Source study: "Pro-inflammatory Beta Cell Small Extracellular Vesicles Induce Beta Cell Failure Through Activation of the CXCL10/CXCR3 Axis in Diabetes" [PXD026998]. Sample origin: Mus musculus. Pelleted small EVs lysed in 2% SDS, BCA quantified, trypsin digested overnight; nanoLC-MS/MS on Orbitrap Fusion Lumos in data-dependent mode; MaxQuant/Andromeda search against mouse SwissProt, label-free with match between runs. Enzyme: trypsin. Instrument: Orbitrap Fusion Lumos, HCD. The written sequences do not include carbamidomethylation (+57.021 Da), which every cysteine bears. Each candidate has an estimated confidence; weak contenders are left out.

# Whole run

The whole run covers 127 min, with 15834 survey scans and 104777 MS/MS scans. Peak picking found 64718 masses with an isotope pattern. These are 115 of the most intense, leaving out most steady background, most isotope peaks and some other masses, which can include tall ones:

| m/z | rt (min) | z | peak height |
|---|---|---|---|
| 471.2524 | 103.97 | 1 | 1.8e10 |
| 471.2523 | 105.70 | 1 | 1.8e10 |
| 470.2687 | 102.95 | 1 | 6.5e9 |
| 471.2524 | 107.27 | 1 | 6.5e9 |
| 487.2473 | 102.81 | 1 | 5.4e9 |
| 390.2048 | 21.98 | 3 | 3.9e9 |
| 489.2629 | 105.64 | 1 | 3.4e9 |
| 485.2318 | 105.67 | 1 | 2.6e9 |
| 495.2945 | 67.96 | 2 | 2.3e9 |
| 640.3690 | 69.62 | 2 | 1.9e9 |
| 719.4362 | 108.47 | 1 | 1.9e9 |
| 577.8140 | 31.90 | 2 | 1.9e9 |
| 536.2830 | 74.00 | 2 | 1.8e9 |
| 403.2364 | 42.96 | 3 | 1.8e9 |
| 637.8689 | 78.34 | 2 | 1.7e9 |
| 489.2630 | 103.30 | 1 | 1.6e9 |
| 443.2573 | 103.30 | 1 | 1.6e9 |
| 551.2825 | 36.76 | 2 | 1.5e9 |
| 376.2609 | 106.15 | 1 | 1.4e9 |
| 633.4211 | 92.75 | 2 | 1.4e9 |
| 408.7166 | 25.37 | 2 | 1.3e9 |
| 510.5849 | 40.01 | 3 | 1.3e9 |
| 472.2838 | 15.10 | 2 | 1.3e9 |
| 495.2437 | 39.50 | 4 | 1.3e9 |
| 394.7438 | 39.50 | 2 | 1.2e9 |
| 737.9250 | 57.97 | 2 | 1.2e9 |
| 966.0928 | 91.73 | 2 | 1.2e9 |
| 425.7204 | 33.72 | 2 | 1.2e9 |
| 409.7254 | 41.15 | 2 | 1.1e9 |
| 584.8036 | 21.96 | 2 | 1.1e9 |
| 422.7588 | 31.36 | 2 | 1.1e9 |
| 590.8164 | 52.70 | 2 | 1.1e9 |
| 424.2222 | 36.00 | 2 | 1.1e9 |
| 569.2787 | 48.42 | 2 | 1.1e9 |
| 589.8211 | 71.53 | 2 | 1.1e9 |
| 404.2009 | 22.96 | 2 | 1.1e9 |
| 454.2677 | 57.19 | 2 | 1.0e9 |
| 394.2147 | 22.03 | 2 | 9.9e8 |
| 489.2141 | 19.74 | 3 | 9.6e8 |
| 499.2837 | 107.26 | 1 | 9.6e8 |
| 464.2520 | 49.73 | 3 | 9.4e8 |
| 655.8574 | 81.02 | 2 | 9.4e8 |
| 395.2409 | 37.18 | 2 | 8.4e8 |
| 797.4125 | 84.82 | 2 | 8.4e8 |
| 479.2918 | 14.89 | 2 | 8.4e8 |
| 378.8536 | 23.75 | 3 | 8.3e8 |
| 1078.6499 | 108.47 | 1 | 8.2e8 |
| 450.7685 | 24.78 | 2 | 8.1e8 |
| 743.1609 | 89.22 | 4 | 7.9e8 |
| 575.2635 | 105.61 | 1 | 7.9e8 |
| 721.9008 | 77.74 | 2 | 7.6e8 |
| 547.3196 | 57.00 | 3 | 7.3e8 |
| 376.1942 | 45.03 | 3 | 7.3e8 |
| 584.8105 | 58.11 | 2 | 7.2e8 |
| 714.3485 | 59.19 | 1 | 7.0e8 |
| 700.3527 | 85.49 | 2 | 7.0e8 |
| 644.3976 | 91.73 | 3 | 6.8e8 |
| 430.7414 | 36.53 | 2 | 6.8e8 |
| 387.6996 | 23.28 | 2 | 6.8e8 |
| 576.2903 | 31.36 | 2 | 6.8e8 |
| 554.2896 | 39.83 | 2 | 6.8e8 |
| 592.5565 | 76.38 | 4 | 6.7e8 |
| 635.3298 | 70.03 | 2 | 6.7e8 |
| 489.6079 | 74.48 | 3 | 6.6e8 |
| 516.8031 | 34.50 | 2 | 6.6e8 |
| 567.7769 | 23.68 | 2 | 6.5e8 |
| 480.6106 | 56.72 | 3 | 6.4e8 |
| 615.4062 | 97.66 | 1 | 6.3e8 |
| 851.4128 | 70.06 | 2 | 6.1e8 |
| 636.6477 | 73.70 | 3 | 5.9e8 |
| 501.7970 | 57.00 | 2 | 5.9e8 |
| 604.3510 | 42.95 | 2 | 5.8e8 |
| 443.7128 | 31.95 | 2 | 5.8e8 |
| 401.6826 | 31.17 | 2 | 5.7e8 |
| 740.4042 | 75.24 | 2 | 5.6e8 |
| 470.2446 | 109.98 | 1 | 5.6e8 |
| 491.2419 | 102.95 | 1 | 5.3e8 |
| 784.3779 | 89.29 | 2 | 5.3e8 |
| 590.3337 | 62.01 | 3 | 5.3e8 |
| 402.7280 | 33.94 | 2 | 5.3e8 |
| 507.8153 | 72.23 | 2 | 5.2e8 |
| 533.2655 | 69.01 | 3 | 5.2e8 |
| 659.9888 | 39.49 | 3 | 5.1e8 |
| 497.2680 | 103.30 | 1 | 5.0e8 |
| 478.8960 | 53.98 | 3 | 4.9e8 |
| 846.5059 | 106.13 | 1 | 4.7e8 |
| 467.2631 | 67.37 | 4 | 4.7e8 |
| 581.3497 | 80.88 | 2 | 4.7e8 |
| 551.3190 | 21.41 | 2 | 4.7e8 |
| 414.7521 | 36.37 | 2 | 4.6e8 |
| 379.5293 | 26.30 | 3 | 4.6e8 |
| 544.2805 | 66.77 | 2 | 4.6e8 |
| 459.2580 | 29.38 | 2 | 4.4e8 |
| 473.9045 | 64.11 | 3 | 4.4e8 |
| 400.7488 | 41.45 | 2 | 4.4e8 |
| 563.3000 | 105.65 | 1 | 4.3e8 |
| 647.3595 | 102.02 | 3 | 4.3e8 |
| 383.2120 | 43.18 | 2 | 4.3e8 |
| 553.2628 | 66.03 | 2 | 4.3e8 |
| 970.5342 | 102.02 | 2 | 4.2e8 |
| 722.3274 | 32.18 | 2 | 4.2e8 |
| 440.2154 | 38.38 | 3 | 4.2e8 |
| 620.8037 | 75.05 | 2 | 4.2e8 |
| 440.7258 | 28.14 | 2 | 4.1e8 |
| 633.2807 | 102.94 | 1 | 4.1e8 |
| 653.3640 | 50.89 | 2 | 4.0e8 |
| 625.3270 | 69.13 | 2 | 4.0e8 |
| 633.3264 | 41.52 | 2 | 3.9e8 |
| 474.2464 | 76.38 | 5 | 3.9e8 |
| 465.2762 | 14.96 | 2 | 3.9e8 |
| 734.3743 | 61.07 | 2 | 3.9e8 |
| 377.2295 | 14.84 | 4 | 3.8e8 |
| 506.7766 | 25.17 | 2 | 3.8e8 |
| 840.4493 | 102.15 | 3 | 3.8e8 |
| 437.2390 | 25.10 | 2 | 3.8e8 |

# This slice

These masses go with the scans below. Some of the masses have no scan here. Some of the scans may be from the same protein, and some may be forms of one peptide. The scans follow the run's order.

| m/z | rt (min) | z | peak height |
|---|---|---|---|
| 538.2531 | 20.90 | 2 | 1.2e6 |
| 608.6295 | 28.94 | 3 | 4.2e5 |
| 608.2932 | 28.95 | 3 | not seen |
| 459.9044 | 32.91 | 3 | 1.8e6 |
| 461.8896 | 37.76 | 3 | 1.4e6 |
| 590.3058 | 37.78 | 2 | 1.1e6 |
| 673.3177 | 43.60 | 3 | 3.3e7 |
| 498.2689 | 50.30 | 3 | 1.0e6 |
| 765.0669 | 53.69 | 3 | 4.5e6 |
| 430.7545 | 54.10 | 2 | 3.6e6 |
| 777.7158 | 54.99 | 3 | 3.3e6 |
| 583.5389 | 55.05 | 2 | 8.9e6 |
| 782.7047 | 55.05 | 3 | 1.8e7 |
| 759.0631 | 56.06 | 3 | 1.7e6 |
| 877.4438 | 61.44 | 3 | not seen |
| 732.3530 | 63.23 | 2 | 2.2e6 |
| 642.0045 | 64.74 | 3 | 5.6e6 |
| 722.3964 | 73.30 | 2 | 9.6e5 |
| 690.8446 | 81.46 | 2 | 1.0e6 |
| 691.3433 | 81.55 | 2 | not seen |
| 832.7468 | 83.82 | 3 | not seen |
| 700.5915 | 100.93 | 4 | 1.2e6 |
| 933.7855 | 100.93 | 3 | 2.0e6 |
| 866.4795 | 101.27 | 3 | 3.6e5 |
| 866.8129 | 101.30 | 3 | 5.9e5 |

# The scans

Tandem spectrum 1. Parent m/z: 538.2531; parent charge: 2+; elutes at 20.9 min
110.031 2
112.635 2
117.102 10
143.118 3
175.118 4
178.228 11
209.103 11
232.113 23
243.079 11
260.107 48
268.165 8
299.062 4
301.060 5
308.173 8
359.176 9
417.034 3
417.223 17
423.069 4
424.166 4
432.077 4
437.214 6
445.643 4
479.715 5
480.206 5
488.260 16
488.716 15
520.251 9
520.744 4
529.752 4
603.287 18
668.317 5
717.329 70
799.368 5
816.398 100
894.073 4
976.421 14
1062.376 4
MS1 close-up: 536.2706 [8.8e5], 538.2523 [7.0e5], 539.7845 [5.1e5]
Candidates:
- VCVNDAGGQR | 99%
Source protein: Semaphorin-3G (Sema3g, Q4LFA9)
What each peak is:
175.118,y1
232.113,a2
260.107,b2
359.176,b3
417.223,y4
479.715,y9-18^2
480.206,y9-17^2
488.260,y5
488.716,y9^2
603.287,y6
717.329,y7
799.368,y8-17
816.398,y8
976.421,y9

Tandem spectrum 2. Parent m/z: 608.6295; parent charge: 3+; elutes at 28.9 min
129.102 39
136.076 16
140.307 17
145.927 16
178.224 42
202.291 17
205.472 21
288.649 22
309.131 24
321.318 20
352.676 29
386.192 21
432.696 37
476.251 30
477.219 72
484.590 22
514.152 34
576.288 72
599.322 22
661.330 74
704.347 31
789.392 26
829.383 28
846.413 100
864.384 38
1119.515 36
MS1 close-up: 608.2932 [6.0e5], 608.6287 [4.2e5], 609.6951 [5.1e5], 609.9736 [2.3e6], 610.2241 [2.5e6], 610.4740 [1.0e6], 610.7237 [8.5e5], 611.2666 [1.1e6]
Candidates:
- HGNPAVQCLGQGQSQNK as its M+1 isotope | 99%
Source protein: Semaphorin-3G (Sema3g, Q4LFA9)
What each peak is:
129.102,y1-18
288.649,b6^2
309.131,b3
352.676,b7^2
386.192,y7-18^2
432.696,b8^2
476.251,y4
477.219,b5
576.288,b6
661.330,y6
704.347,b7
789.392,y7
829.383,y8-17
846.413,y8
864.384,b8
1119.515,y10

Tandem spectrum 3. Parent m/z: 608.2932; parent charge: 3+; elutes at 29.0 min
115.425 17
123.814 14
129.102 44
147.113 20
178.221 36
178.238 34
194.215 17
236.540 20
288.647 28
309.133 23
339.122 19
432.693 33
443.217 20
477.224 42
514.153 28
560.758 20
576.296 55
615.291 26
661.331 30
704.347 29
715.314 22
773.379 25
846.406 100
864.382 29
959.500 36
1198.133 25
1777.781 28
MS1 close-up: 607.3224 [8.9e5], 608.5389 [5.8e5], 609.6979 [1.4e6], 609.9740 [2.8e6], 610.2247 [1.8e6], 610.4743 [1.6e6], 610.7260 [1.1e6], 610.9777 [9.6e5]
Candidates:
- HGNPAVQCLGQGQSQNK | 99%
Source protein: Semaphorin-3G (Sema3g, Q4LFA9)
What each peak is:
129.102,y1-18
147.113,y1
288.647,b6^2
309.133,b3
432.693,b8^2
477.224,b5
576.296,b6
615.291,y11-18^2
661.331,y6
704.347,b7
846.406,y8
864.382,b8
959.500,y9

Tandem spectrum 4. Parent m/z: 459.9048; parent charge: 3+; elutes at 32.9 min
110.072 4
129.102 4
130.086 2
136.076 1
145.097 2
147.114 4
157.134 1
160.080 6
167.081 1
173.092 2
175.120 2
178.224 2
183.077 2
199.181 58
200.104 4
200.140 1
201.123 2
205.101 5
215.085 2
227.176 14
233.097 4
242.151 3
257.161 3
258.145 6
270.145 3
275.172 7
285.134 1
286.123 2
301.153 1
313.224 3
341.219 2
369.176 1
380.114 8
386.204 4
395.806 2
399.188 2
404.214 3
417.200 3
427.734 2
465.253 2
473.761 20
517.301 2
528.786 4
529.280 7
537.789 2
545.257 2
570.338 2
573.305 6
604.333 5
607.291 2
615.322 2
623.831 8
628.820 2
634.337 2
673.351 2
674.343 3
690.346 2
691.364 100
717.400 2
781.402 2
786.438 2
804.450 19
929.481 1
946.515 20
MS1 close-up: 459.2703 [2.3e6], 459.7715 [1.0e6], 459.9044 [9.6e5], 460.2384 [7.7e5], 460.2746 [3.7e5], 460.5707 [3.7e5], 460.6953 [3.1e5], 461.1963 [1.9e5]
Candidates:
- MTAQPGRPFGSTK | 99%
Source protein: Semaphorin-3G (Sema3g, Q4LFA9)
What each peak is:
129.102,y1-18
130.086,y1-17
147.114,y1
205.101,a2
215.085,b2-18
233.097,b2
270.145,y5^2
286.123,b3-18
301.153,int(TAQ)
465.253,y9-17^2
473.761,y9^2
528.786,y10-18^2
529.280,y10-17^2
537.789,y10^2
573.305,y11^2
607.291,b12-18^2
615.322,y12-17^2
623.831,y12^2
929.481,y9-17
946.515,y9
Further peaks fit a co-eluting peptide: IISSIEQK, charge 2, m/z 459.27; its peaks: b2 227.176, y2 275.172, y3 404.214, y4 517.301, y5 604.333, y6 691.364, y7 804.450

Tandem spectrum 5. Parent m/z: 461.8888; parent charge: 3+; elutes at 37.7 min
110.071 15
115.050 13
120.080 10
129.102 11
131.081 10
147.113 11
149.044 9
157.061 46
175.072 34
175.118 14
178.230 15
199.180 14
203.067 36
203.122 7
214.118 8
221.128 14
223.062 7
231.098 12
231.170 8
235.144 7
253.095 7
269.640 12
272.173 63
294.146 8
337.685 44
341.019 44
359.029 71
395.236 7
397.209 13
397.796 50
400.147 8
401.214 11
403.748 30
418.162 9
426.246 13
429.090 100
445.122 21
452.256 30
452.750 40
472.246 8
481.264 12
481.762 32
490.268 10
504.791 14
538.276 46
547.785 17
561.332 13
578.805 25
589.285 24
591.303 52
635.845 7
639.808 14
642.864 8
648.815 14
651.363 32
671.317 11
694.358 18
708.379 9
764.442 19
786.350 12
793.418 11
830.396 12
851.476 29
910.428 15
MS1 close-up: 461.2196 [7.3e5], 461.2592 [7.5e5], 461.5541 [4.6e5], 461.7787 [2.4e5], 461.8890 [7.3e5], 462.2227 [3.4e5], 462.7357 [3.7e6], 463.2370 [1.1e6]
Candidates:
- SDSDQSLLHEPR | 99%
Source protein: Semaphorin-3G (Sema3g, Q4LFA9)
What each peak is:
110.071,immonium H
175.072,a2
175.118,y1
203.067,b2
269.640,y4^2
272.173,y2
401.214,y3
426.246,y7^2
481.264,y8-18^2
481.762,y8-17^2
490.268,y8^2
538.276,y4
547.785,y9^2
591.303,y10^2
639.808,y11-18^2
648.815,y11^2
651.363,y5
764.442,y6
851.476,y7

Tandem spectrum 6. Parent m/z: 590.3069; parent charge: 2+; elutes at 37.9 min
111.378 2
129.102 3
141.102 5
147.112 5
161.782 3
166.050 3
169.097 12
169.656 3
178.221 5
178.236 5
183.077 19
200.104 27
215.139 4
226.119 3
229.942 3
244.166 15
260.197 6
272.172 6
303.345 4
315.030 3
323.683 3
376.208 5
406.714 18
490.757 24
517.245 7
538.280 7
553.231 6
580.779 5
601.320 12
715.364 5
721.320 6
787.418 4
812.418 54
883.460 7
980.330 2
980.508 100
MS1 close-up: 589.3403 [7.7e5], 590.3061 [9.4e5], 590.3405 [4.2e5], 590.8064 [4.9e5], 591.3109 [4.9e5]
Candidates:
- AQPAPNPEDLK | 99%
What each peak is:
129.102,y1-18
141.102,int(PA-28)
147.112,y1
169.097,int(PA)
183.077,b2-17
200.104,b2
226.119,int(QP)
260.197,y2
406.714,y7^2
490.757,y9^2
601.320,y5
715.364,y6
812.418,y7
883.460,y8
980.508,y9

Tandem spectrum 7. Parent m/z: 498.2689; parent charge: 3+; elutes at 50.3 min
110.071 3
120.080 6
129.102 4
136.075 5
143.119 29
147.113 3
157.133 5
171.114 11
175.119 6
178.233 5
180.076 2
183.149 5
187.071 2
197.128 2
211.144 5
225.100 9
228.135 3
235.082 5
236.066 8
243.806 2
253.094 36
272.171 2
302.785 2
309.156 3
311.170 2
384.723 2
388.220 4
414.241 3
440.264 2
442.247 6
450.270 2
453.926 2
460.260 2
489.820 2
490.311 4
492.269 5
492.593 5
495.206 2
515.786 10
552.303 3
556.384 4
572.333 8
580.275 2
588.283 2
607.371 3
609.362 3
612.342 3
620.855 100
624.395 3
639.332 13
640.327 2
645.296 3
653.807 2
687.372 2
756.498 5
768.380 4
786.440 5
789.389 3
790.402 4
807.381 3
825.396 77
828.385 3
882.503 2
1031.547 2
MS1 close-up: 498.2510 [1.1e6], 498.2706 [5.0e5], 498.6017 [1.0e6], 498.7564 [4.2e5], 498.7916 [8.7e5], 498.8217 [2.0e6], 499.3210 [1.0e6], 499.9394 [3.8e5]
Candidates:
- DHPLMFQPVRPR | 99%
Source protein: Semaphorin-3G (Sema3g, Q4LFA9)
What each peak is:
110.071,immonium H
120.080,immonium F
175.119,y1
197.128,int(PV)
225.100,a2
235.082,b2-18
253.094,b2
272.171,y2
414.241,y10^3
450.270,y7^2
492.269,precursor-18^3
492.593,precursor-17^3
515.786,y8^2
572.333,y9^2
607.371,y5-17
612.342,y10-17^2
620.855,y10^2
624.395,y5
882.503,y7-17
Further peaks fit a co-eluting peptide: LPVALDPGSK, charge 2, m/z 498.79; its peaks: y1 147.113, b2 211.144, y4 388.220, b6 609.362, y7 687.372, y8 786.440

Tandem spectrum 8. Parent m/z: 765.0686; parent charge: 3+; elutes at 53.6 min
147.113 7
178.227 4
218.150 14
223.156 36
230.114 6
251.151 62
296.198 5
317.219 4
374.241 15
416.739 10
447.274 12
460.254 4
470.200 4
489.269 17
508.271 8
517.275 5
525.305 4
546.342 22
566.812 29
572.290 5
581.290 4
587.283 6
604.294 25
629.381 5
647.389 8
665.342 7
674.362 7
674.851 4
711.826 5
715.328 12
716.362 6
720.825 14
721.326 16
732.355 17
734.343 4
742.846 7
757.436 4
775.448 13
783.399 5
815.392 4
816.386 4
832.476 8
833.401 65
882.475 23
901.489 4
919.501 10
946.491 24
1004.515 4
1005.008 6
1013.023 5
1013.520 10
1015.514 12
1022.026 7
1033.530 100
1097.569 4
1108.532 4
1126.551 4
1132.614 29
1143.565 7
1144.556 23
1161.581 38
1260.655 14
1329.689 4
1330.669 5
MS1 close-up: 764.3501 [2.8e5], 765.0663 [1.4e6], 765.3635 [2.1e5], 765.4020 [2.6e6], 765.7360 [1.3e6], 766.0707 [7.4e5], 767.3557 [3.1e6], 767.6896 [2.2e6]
Candidates:
- HIPVVTQGSNVQSLTQDDGVAK | 99%
What each peak is:
147.113,y1
218.150,y2
223.156,a2
230.114,int(TQ)
251.151,b2
296.198,int(PVV)
317.219,y3
374.241,y4
416.739,b8^2
447.274,b4
460.254,b9^2
489.269,y5
508.271,b10-18^2
517.275,b10^2
525.305,int(PVVTQ)
546.342,b5
566.812,b11^2
572.290,y11-18^2
581.290,y11^2
604.294,y6
629.381,b6-18
647.389,b6
674.362,b13^2
715.328,y7-17
732.355,y7
757.436,b7-18
775.448,b7
815.392,y8-18
832.476,b8
833.401,y8
901.489,b9-18
919.501,b9
946.491,y9
1013.023,y20-18^2
1013.520,y20-17^2
1022.026,y20^2
1132.614,b11
1143.565,y11-18
1144.556,y11-17
1161.581,y11
1329.689,b13-18
1330.669,b13-17

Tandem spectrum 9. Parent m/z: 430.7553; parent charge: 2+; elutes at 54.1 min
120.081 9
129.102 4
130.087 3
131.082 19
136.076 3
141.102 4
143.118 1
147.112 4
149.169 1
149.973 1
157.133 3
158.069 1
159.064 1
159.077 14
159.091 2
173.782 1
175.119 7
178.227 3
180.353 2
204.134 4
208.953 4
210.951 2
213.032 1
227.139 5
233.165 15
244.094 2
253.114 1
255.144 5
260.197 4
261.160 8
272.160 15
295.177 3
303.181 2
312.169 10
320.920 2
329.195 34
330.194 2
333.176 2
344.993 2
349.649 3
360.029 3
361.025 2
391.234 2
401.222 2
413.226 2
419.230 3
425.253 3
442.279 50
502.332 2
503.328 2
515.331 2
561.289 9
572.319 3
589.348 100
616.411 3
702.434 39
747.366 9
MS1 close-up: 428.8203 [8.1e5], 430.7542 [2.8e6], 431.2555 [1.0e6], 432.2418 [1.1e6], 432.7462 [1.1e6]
Candidates:
- SAIFLGPR | 99%
Source protein: Semaphorin-3G (Sema3g, Q4LFA9)
What each peak is:
120.081,immonium F
131.082,a2
159.077,b2
175.119,y1
233.165,int(IF-28)
255.144,y2-17
261.160,int(IF)
272.160,b3
295.177,y5^2
312.169,y3-17
329.195,y3
391.234,a4
401.222,b4-18
419.230,b4
425.253,y4-17
442.279,y4
572.319,y5-17
589.348,y5
702.434,y6

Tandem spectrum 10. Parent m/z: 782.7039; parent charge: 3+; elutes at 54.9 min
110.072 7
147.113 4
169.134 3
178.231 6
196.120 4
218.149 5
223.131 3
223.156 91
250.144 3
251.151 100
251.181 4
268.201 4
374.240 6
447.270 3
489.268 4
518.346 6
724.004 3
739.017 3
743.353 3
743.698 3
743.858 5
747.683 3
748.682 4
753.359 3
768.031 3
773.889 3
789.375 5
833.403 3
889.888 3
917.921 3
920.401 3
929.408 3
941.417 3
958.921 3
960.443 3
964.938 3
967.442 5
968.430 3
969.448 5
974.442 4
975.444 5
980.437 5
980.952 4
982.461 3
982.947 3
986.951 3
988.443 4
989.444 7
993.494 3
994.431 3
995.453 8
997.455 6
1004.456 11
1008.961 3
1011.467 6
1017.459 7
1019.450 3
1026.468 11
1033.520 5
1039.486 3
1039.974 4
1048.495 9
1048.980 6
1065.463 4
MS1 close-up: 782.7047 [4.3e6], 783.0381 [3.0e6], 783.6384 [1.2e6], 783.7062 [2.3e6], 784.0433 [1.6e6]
Candidates: no confident match

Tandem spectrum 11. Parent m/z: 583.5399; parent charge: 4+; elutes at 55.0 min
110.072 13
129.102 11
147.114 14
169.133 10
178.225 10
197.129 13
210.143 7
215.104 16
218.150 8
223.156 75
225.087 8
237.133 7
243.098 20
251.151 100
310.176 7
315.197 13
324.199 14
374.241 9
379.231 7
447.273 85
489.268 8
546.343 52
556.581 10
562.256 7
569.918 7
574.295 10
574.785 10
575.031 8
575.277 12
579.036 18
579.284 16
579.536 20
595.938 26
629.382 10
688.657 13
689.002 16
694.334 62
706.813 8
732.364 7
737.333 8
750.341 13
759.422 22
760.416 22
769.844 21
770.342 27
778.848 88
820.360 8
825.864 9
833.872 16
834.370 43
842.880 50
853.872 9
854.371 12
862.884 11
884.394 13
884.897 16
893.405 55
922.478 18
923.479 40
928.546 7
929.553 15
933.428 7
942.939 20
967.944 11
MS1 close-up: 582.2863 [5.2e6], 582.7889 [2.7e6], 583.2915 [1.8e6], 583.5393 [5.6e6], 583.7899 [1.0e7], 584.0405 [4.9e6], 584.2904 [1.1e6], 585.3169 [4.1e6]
Against scan 8, this peptide measures about 37.95 Da heavier. Recurring here: scan 8's b2, b4, b5, y1, y2, y4 and y5.
Candidates:
- HIPVVTQGSNVQSLTQDDGVAK with a calcium ion in place of two protons (+37.947 Da) (unlocalised) | 90%
What each peak is:
110.072,immonium H
129.102,y1-18
147.114,y1
169.133,int(PV-28)
197.129,int(PV)
218.150,y2
223.156,a2
251.151,b2
315.197,b6-18^2
324.199,b6^2
374.241,y4
447.273,b4
489.268,y5
546.343,b5
579.036,precursor-18^4
579.284,precursor-17^4
579.536,precursor-17^4 iso1
629.382,b6-18
750.341,y14^2
769.844,y15-18^2
770.342,y15-17^2
778.848,y15^2
833.872,y16-18^2
834.370,y16-17^2
842.880,y16^2
884.394,y17-18^2
884.897,y17-17^2
893.405,y17^2
942.939,y18^2

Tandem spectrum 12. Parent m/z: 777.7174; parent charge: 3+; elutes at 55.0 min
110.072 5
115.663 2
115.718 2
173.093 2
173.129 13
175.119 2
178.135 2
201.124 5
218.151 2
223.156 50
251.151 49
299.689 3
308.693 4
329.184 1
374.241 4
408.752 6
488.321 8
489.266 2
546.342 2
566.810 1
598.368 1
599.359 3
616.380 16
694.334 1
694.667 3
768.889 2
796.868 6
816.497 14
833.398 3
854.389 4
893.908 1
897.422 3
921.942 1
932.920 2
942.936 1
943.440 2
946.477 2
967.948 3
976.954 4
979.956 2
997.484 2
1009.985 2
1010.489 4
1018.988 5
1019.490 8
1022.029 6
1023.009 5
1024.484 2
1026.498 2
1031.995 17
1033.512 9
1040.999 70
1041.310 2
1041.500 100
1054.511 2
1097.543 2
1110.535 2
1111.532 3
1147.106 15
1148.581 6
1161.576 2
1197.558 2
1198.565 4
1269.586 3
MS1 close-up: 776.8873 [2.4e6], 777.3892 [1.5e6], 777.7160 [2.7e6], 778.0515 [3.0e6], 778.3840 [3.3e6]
Same neutral mass and time as scan 11, whose b2, b5, y2, y4, y5 and y18^2 recur. So this is probably the same peptide, although on its own this scan gives no match.
Candidates: unknown

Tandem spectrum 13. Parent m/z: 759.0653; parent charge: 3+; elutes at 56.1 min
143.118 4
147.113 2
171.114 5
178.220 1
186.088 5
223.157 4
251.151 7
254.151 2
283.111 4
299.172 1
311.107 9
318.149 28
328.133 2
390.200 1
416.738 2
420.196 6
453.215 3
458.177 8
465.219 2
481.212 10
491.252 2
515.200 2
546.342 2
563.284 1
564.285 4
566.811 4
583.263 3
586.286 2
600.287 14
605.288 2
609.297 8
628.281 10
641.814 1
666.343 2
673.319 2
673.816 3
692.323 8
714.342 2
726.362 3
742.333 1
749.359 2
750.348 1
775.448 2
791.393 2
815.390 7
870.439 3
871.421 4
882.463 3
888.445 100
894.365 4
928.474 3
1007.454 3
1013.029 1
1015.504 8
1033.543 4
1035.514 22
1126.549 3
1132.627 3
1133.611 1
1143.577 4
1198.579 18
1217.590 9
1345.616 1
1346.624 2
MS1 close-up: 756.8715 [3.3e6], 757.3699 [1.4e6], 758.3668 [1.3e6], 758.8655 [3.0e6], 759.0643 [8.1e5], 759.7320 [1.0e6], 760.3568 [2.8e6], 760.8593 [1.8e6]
Candidates:
- HIPVVTQGSNVQSLTQDD(-18.01)GVAK | 40%
- HIPVVTQGSNVQSLTQD(-18.01)DGVAK | 40%
The doubt is over which residue is modified.
What each peak is, taking the likeliest candidate:
147.113,y1
223.157,a2
251.151,b2
416.738,b8^2
546.342,b5
563.284,y11-18^2
566.811,b11^2
586.286,y6
714.342,y7
775.448,b7
815.390,y8
928.474,y9
1013.029,y20^2
1015.504,y10
1033.543,b10
1126.549,y11-17
1132.627,b11
1143.577,y11

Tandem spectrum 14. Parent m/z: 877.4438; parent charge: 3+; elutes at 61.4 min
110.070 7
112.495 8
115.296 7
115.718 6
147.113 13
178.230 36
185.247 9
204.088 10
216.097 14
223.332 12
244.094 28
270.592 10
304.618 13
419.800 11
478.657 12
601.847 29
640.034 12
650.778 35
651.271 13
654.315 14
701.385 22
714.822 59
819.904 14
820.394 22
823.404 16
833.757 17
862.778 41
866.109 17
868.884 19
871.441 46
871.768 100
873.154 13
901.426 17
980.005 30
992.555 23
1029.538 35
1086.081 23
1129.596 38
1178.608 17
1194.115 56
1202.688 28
Candidates:
- NEESLVFVQTDKPIYKPEQTVK + a potassium ion in place of a proton (+37.956 Da) (site open) | 40%
What each peak is:
147.113,y1
216.097,a2
244.094,b2
601.847,y10^2
654.315,b6-18
701.385,y6
714.822,b12^2
819.904,b14^2
871.441,precursor-18^3
871.768,precursor-17^3
901.426,b15^2
980.005,y16^2
992.555,y8
1029.538,y17^2
1086.081,y18^2
1129.596,y19^2
1194.115,y20^2
1202.688,y10

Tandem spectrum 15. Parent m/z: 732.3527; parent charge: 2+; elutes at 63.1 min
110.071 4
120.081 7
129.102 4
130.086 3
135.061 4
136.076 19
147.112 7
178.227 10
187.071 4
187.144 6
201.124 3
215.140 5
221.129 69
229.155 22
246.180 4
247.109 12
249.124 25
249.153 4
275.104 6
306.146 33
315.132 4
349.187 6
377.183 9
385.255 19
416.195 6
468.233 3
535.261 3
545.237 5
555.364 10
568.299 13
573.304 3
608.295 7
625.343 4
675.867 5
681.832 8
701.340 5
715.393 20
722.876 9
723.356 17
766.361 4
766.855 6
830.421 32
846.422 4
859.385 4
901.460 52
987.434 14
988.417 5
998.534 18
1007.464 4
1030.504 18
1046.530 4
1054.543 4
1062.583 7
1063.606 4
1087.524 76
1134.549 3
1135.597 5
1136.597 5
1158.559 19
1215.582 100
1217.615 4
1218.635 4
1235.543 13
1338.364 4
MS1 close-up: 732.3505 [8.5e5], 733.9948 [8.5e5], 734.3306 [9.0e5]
Candidates:
- TFGAGEADCGLRPL | 99%
What each peak is:
120.081,immonium F
187.071,int(GE)
221.129,a2
229.155,y2
249.124,b2
306.146,b3
315.132,int(GAGE)
349.187,a4
377.183,b4
385.255,y3
416.195,b5-18
535.261,y10-18^2
545.237,b6-18
555.364,y5
608.295,y12^2
681.832,y13^2
715.393,y6
723.356,precursor-18^2
830.421,y7
901.460,y8
1030.504,y9
1087.524,y10
1158.559,y11
1215.582,y12
1235.543,b12

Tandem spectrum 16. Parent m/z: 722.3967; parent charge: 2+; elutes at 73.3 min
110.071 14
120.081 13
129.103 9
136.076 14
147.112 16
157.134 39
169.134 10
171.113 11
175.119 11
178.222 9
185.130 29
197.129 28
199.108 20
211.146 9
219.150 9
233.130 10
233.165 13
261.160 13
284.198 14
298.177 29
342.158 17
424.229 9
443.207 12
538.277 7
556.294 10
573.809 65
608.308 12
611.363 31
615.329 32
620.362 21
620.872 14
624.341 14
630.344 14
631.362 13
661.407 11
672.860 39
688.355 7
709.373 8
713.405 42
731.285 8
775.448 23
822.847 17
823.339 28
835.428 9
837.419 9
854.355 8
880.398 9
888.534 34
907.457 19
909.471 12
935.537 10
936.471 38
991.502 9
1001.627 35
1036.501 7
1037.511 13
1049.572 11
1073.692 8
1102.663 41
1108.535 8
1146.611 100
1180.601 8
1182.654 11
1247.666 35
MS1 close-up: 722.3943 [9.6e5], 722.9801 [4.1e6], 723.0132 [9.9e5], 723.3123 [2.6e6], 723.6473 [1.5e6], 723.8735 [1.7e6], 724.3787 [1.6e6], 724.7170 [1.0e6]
Candidates:
- VPTPITEMEISVK | 99%
Source protein: Semaphorin-3G (Sema3g, Q4LFA9)
What each peak is:
129.103,y1-18
147.112,y1
169.134,a2
197.129,b2
298.177,b3
573.809,y10^2
615.329,y11-18^2
624.341,y11^2
672.860,y12^2
835.428,y7
936.471,y8
1049.572,y9
1146.611,y10
1180.601,b11-18
1247.666,y11

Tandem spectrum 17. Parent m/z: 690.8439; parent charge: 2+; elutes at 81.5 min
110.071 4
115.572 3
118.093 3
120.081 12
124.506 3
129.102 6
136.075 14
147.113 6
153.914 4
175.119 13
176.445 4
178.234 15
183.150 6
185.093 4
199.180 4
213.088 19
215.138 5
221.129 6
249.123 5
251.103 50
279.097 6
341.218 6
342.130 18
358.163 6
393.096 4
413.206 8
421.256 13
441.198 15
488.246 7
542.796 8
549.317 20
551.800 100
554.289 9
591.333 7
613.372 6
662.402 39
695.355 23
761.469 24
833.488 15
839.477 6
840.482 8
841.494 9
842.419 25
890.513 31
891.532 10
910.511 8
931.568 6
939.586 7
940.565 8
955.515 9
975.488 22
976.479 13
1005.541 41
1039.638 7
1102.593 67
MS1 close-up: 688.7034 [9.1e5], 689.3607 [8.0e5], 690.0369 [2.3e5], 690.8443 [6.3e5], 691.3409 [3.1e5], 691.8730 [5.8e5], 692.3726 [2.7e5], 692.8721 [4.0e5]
Candidates:
- DYPDEVLQFVR | 99%
Source protein: Semaphorin-3G (Sema3g, Q4LFA9)
What each peak is:
120.081,immonium F
136.075,immonium Y
175.119,y1
185.093,int(PD-28)
213.088,int(PD)
251.103,a2
279.097,b2
341.218,int(VLQ)
342.130,int(PDE)
421.256,y3
441.198,int(PDEV)
542.796,y9-18^2
549.317,y4
551.800,y9^2
662.402,y5
761.469,y6
890.513,y7
1005.541,y8
1102.593,y9

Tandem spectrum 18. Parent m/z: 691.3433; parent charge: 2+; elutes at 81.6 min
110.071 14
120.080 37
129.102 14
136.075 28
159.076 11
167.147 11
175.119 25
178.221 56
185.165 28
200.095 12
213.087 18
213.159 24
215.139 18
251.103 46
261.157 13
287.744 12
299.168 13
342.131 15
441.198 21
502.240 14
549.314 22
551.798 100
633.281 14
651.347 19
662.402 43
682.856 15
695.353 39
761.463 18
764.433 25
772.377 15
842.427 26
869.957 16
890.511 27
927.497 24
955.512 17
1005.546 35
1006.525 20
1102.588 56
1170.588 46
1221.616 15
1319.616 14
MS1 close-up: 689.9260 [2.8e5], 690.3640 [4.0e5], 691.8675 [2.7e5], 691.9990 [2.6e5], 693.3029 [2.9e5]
Candidates:
- DYPDEVLQFVR as its M+1 isotope | 90%
Source protein: Semaphorin-3G (Sema3g, Q4LFA9)
What each peak is:
120.080,immonium F
136.075,immonium Y
175.119,y1
185.165,int(VL-28)
213.087,int(PD)
213.159,int(VL)
251.103,a2
342.131,int(PDE)
441.198,int(PDEV)
549.314,y4
551.798,y9^2
662.402,y5
761.463,y6
890.511,y7
1005.546,y8
1102.588,y9

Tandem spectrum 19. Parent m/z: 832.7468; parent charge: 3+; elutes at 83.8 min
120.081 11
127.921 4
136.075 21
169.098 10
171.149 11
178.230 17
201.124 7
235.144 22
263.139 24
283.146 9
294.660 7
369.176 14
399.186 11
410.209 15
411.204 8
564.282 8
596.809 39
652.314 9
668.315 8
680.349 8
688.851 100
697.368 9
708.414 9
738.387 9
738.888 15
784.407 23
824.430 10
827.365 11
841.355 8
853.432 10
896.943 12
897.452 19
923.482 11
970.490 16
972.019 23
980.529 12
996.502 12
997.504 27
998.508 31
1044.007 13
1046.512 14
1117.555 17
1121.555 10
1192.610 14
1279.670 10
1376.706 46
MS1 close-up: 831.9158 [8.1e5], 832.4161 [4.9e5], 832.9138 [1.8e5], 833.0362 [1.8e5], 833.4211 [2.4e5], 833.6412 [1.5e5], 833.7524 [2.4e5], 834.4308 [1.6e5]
Candidates:
- VYFFFSETVPSPDGGPGHVTISR | 90%
Source protein: Semaphorin-3G (Sema3g, Q4LFA9)
What each peak is:
120.081,immonium F
136.075,immonium Y
201.124,int(TV)
235.144,a2
263.139,b2
410.209,b3
596.809,y12^2
688.851,y14^2
738.387,y15^2
738.888,y15^2 iso1
853.432,y17^2
896.943,y18^2
897.452,y18^2 iso1
970.490,y19^2
980.529,y10
1044.007,y20^2
1117.555,y21^2
1192.610,y12
1376.706,y14

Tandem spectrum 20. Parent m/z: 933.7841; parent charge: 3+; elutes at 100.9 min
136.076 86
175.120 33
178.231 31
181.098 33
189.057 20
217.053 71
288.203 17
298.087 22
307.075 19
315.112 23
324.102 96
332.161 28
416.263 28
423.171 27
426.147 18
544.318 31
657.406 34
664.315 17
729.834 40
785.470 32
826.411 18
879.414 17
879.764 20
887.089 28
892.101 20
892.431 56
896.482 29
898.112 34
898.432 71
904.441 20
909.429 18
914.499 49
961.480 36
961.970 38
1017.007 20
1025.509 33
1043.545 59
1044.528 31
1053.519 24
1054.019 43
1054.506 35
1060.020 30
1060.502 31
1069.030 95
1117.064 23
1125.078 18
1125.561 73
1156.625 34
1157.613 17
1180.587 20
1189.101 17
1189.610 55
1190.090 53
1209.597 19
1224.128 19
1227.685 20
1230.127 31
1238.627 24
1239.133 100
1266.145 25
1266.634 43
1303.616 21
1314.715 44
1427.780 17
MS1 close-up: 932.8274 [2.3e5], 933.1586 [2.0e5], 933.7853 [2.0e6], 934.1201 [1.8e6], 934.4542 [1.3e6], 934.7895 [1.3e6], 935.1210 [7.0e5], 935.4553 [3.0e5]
Candidates: unknown

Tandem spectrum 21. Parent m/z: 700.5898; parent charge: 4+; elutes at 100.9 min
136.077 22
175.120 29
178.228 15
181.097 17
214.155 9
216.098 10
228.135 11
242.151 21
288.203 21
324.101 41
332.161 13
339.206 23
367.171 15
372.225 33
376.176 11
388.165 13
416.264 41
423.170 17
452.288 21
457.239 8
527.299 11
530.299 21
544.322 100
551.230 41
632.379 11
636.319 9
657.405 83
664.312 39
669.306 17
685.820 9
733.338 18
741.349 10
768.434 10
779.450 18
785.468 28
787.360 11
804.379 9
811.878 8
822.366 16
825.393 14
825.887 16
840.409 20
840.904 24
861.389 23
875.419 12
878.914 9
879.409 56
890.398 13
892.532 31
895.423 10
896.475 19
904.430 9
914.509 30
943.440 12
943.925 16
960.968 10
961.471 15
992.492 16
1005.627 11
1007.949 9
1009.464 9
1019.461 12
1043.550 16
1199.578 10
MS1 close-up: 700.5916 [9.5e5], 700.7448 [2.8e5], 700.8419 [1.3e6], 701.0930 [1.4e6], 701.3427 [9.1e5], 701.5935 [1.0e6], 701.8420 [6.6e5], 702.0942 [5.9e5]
Candidates:
- YCVQLSQIQAQISALEEQLQQIR with an iron(III) ion in place of three protons (+52.911 Da) (unlocalised) | 90%
Source protein: Keratin, type I cytoskeletal 10 (KRT10, P13645, Homo sapiens) (or a close relative), a common contaminant
What each peak is:
136.077,immonium Y
175.120,y1
214.155,int(QL-28)
216.098,int(SQ)
228.135,int(VQ)
242.151,int(QL)
288.203,y2
324.101,b2
388.165,int(CVQ)
416.264,y3
423.170,b3
457.239,int(QLSQ)
527.299,y4-17
544.322,y4
551.230,b4
636.319,a5
657.405,y5
664.312,b5
733.338,b6-18
768.434,y6-17
785.468,y6
840.409,y14^2
840.904,y14^2 iso1
861.389,b7-18
879.409,b7
895.423,y15-18^2
904.430,y15^2
914.509,y7
960.968,y16^2
961.471,y16^2 iso1
992.492,b8

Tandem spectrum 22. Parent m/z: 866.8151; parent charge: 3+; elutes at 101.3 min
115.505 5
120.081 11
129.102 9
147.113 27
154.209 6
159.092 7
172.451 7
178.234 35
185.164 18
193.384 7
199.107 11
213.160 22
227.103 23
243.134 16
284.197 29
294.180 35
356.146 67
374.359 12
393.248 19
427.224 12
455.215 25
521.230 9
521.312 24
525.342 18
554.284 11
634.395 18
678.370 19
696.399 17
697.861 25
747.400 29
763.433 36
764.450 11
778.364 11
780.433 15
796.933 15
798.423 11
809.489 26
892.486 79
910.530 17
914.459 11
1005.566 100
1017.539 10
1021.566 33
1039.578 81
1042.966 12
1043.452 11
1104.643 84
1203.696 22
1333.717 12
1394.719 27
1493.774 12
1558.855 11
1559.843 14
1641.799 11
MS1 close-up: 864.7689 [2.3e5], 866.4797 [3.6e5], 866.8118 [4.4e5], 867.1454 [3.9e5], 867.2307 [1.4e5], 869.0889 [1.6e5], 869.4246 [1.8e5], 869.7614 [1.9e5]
Candidates:
- VIALQGGGLTEPEEVVLEELQVFK as its M+1 isotope | 99%
Source protein: Semaphorin-3G (Sema3g, Q4LFA9)
What each peak is:
120.081,immonium F
129.102,y1-18
147.113,y1
185.164,a2
199.107,int(EP-28)
213.160,b2
227.103,int(EP)
243.134,int(LE)
284.197,b3
294.180,y2
356.146,int(EPE)
393.248,y3
455.215,int(PEEV)
521.312,y4
525.342,b5
554.284,int(PEEVV)
634.395,y5
696.399,b8
763.433,y6
809.489,b9
892.486,y7
910.530,b10
1005.566,y8
1021.566,b11-18
1039.578,b11
1104.643,y9
1203.696,y10
1394.719,b14
1493.774,b15
1558.855,y13

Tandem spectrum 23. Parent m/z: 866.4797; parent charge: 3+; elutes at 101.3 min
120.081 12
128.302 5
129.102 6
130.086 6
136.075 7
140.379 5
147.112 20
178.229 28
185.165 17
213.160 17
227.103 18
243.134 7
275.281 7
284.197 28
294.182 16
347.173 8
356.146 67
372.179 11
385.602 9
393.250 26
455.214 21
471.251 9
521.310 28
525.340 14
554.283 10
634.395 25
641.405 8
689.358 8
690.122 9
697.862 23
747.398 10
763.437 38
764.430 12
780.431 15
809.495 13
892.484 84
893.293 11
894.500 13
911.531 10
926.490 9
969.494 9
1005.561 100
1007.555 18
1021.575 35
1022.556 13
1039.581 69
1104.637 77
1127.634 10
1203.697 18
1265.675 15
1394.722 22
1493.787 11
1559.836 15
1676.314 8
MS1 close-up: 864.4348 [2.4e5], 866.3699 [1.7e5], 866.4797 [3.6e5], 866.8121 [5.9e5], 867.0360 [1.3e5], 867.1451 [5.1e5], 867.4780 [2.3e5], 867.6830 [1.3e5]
Candidates:
- VIALQGGGLTEPEEVVLEELQVFK | 99%
Source protein: Semaphorin-3G (Sema3g, Q4LFA9)
What each peak is:
120.081,immonium F
129.102,y1-18
130.086,y1-17
147.112,y1
185.165,a2
213.160,b2
227.103,int(EP)
243.134,int(LE)
284.197,b3
294.182,y2
356.146,int(EPE)
372.179,int(LEE)
393.250,y3
455.214,int(PEEV)
521.310,y4
525.340,b5
554.283,int(PEEVV)
634.395,y5
763.437,y6
809.495,b9
892.484,y7
1005.561,y8
1021.575,b11-18
1022.556,b11-17
1039.581,b11
1104.637,y9
1203.697,y10
1265.675,b13
1394.722,b14
1493.787,b15

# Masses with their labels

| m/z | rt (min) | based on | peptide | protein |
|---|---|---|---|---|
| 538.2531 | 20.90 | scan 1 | VCVNDAGGQR | Sema3g |
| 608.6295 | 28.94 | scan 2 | HGNPAVQCLGQGQSQNK as its M+1 isotope | Sema3g |
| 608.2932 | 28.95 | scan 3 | HGNPAVQCLGQGQSQNK | Sema3g |
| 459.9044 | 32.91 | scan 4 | MTAQPGRPFGSTK | Sema3g |
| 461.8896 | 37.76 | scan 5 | SDSDQSLLHEPR | Sema3g |
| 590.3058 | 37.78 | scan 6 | AQPAPNPEDLK | - |
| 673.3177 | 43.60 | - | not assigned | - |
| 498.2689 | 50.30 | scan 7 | DHPLMFQPVRPR | Sema3g |
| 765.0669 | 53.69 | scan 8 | HIPVVTQGSNVQSLTQDDGVAK | - |
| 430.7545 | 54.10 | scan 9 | SAIFLGPR | Sema3g |
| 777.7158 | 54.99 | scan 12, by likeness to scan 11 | HIPVVTQGSNVQSLTQDDGVAK and a calcium ion in place of two protons (+37.947 Da), position not fixed by the fragments | - |
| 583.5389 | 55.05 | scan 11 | HIPVVTQGSNVQSLTQDDGVAK with a calcium ion in place of two protons (+37.947 Da) (unlocalised) | - |
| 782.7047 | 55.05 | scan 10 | not assigned | - |
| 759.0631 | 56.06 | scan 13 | HIPVVTQGSNVQSLTQDD(-18.01)GVAK (site uncertain) | - |
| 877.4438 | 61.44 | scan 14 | NEESLVFVQTDKPIYKPEQTVK, carrying a potassium ion in place of a proton (+37.956 Da) at an undetermined site (only a guess) | - |
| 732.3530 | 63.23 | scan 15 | TFGAGEADCGLRPL | - |
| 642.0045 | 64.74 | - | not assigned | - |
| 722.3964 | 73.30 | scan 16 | VPTPITEMEISVK | Sema3g |
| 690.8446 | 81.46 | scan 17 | DYPDEVLQFVR | Sema3g |
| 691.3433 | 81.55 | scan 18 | DYPDEVLQFVR as its M+1 isotope | Sema3g |
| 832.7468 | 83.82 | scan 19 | VYFFFSETVPSPDGGPGHVTISR | Sema3g |
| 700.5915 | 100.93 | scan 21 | YCVQLSQIQAQISALEEQLQQIR + an iron(III) ion in place of three protons (+52.911 Da) (site open) | KRT10 of Homo sapiens (or a close relative), a contaminant |
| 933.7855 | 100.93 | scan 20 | not assigned | - |
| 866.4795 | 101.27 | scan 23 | VIALQGGGLTEPEEVVLEELQVFK | Sema3g |
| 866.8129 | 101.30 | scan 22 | VIALQGGGLTEPEEVVLEELQVFK as its M+1 isotope | Sema3g |

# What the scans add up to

- Scans 1, 2, 3, 4, 5, 7, 9, 16, 17, 18, 19, 22 and 23: 10 peptides of Semaphorin-3G (Sema3g, Q4LFA9). These scans cover residues 46-53, 214-225, 243-265, 269-278, 386-421, 466-502 and 566-582 of its 780 residues.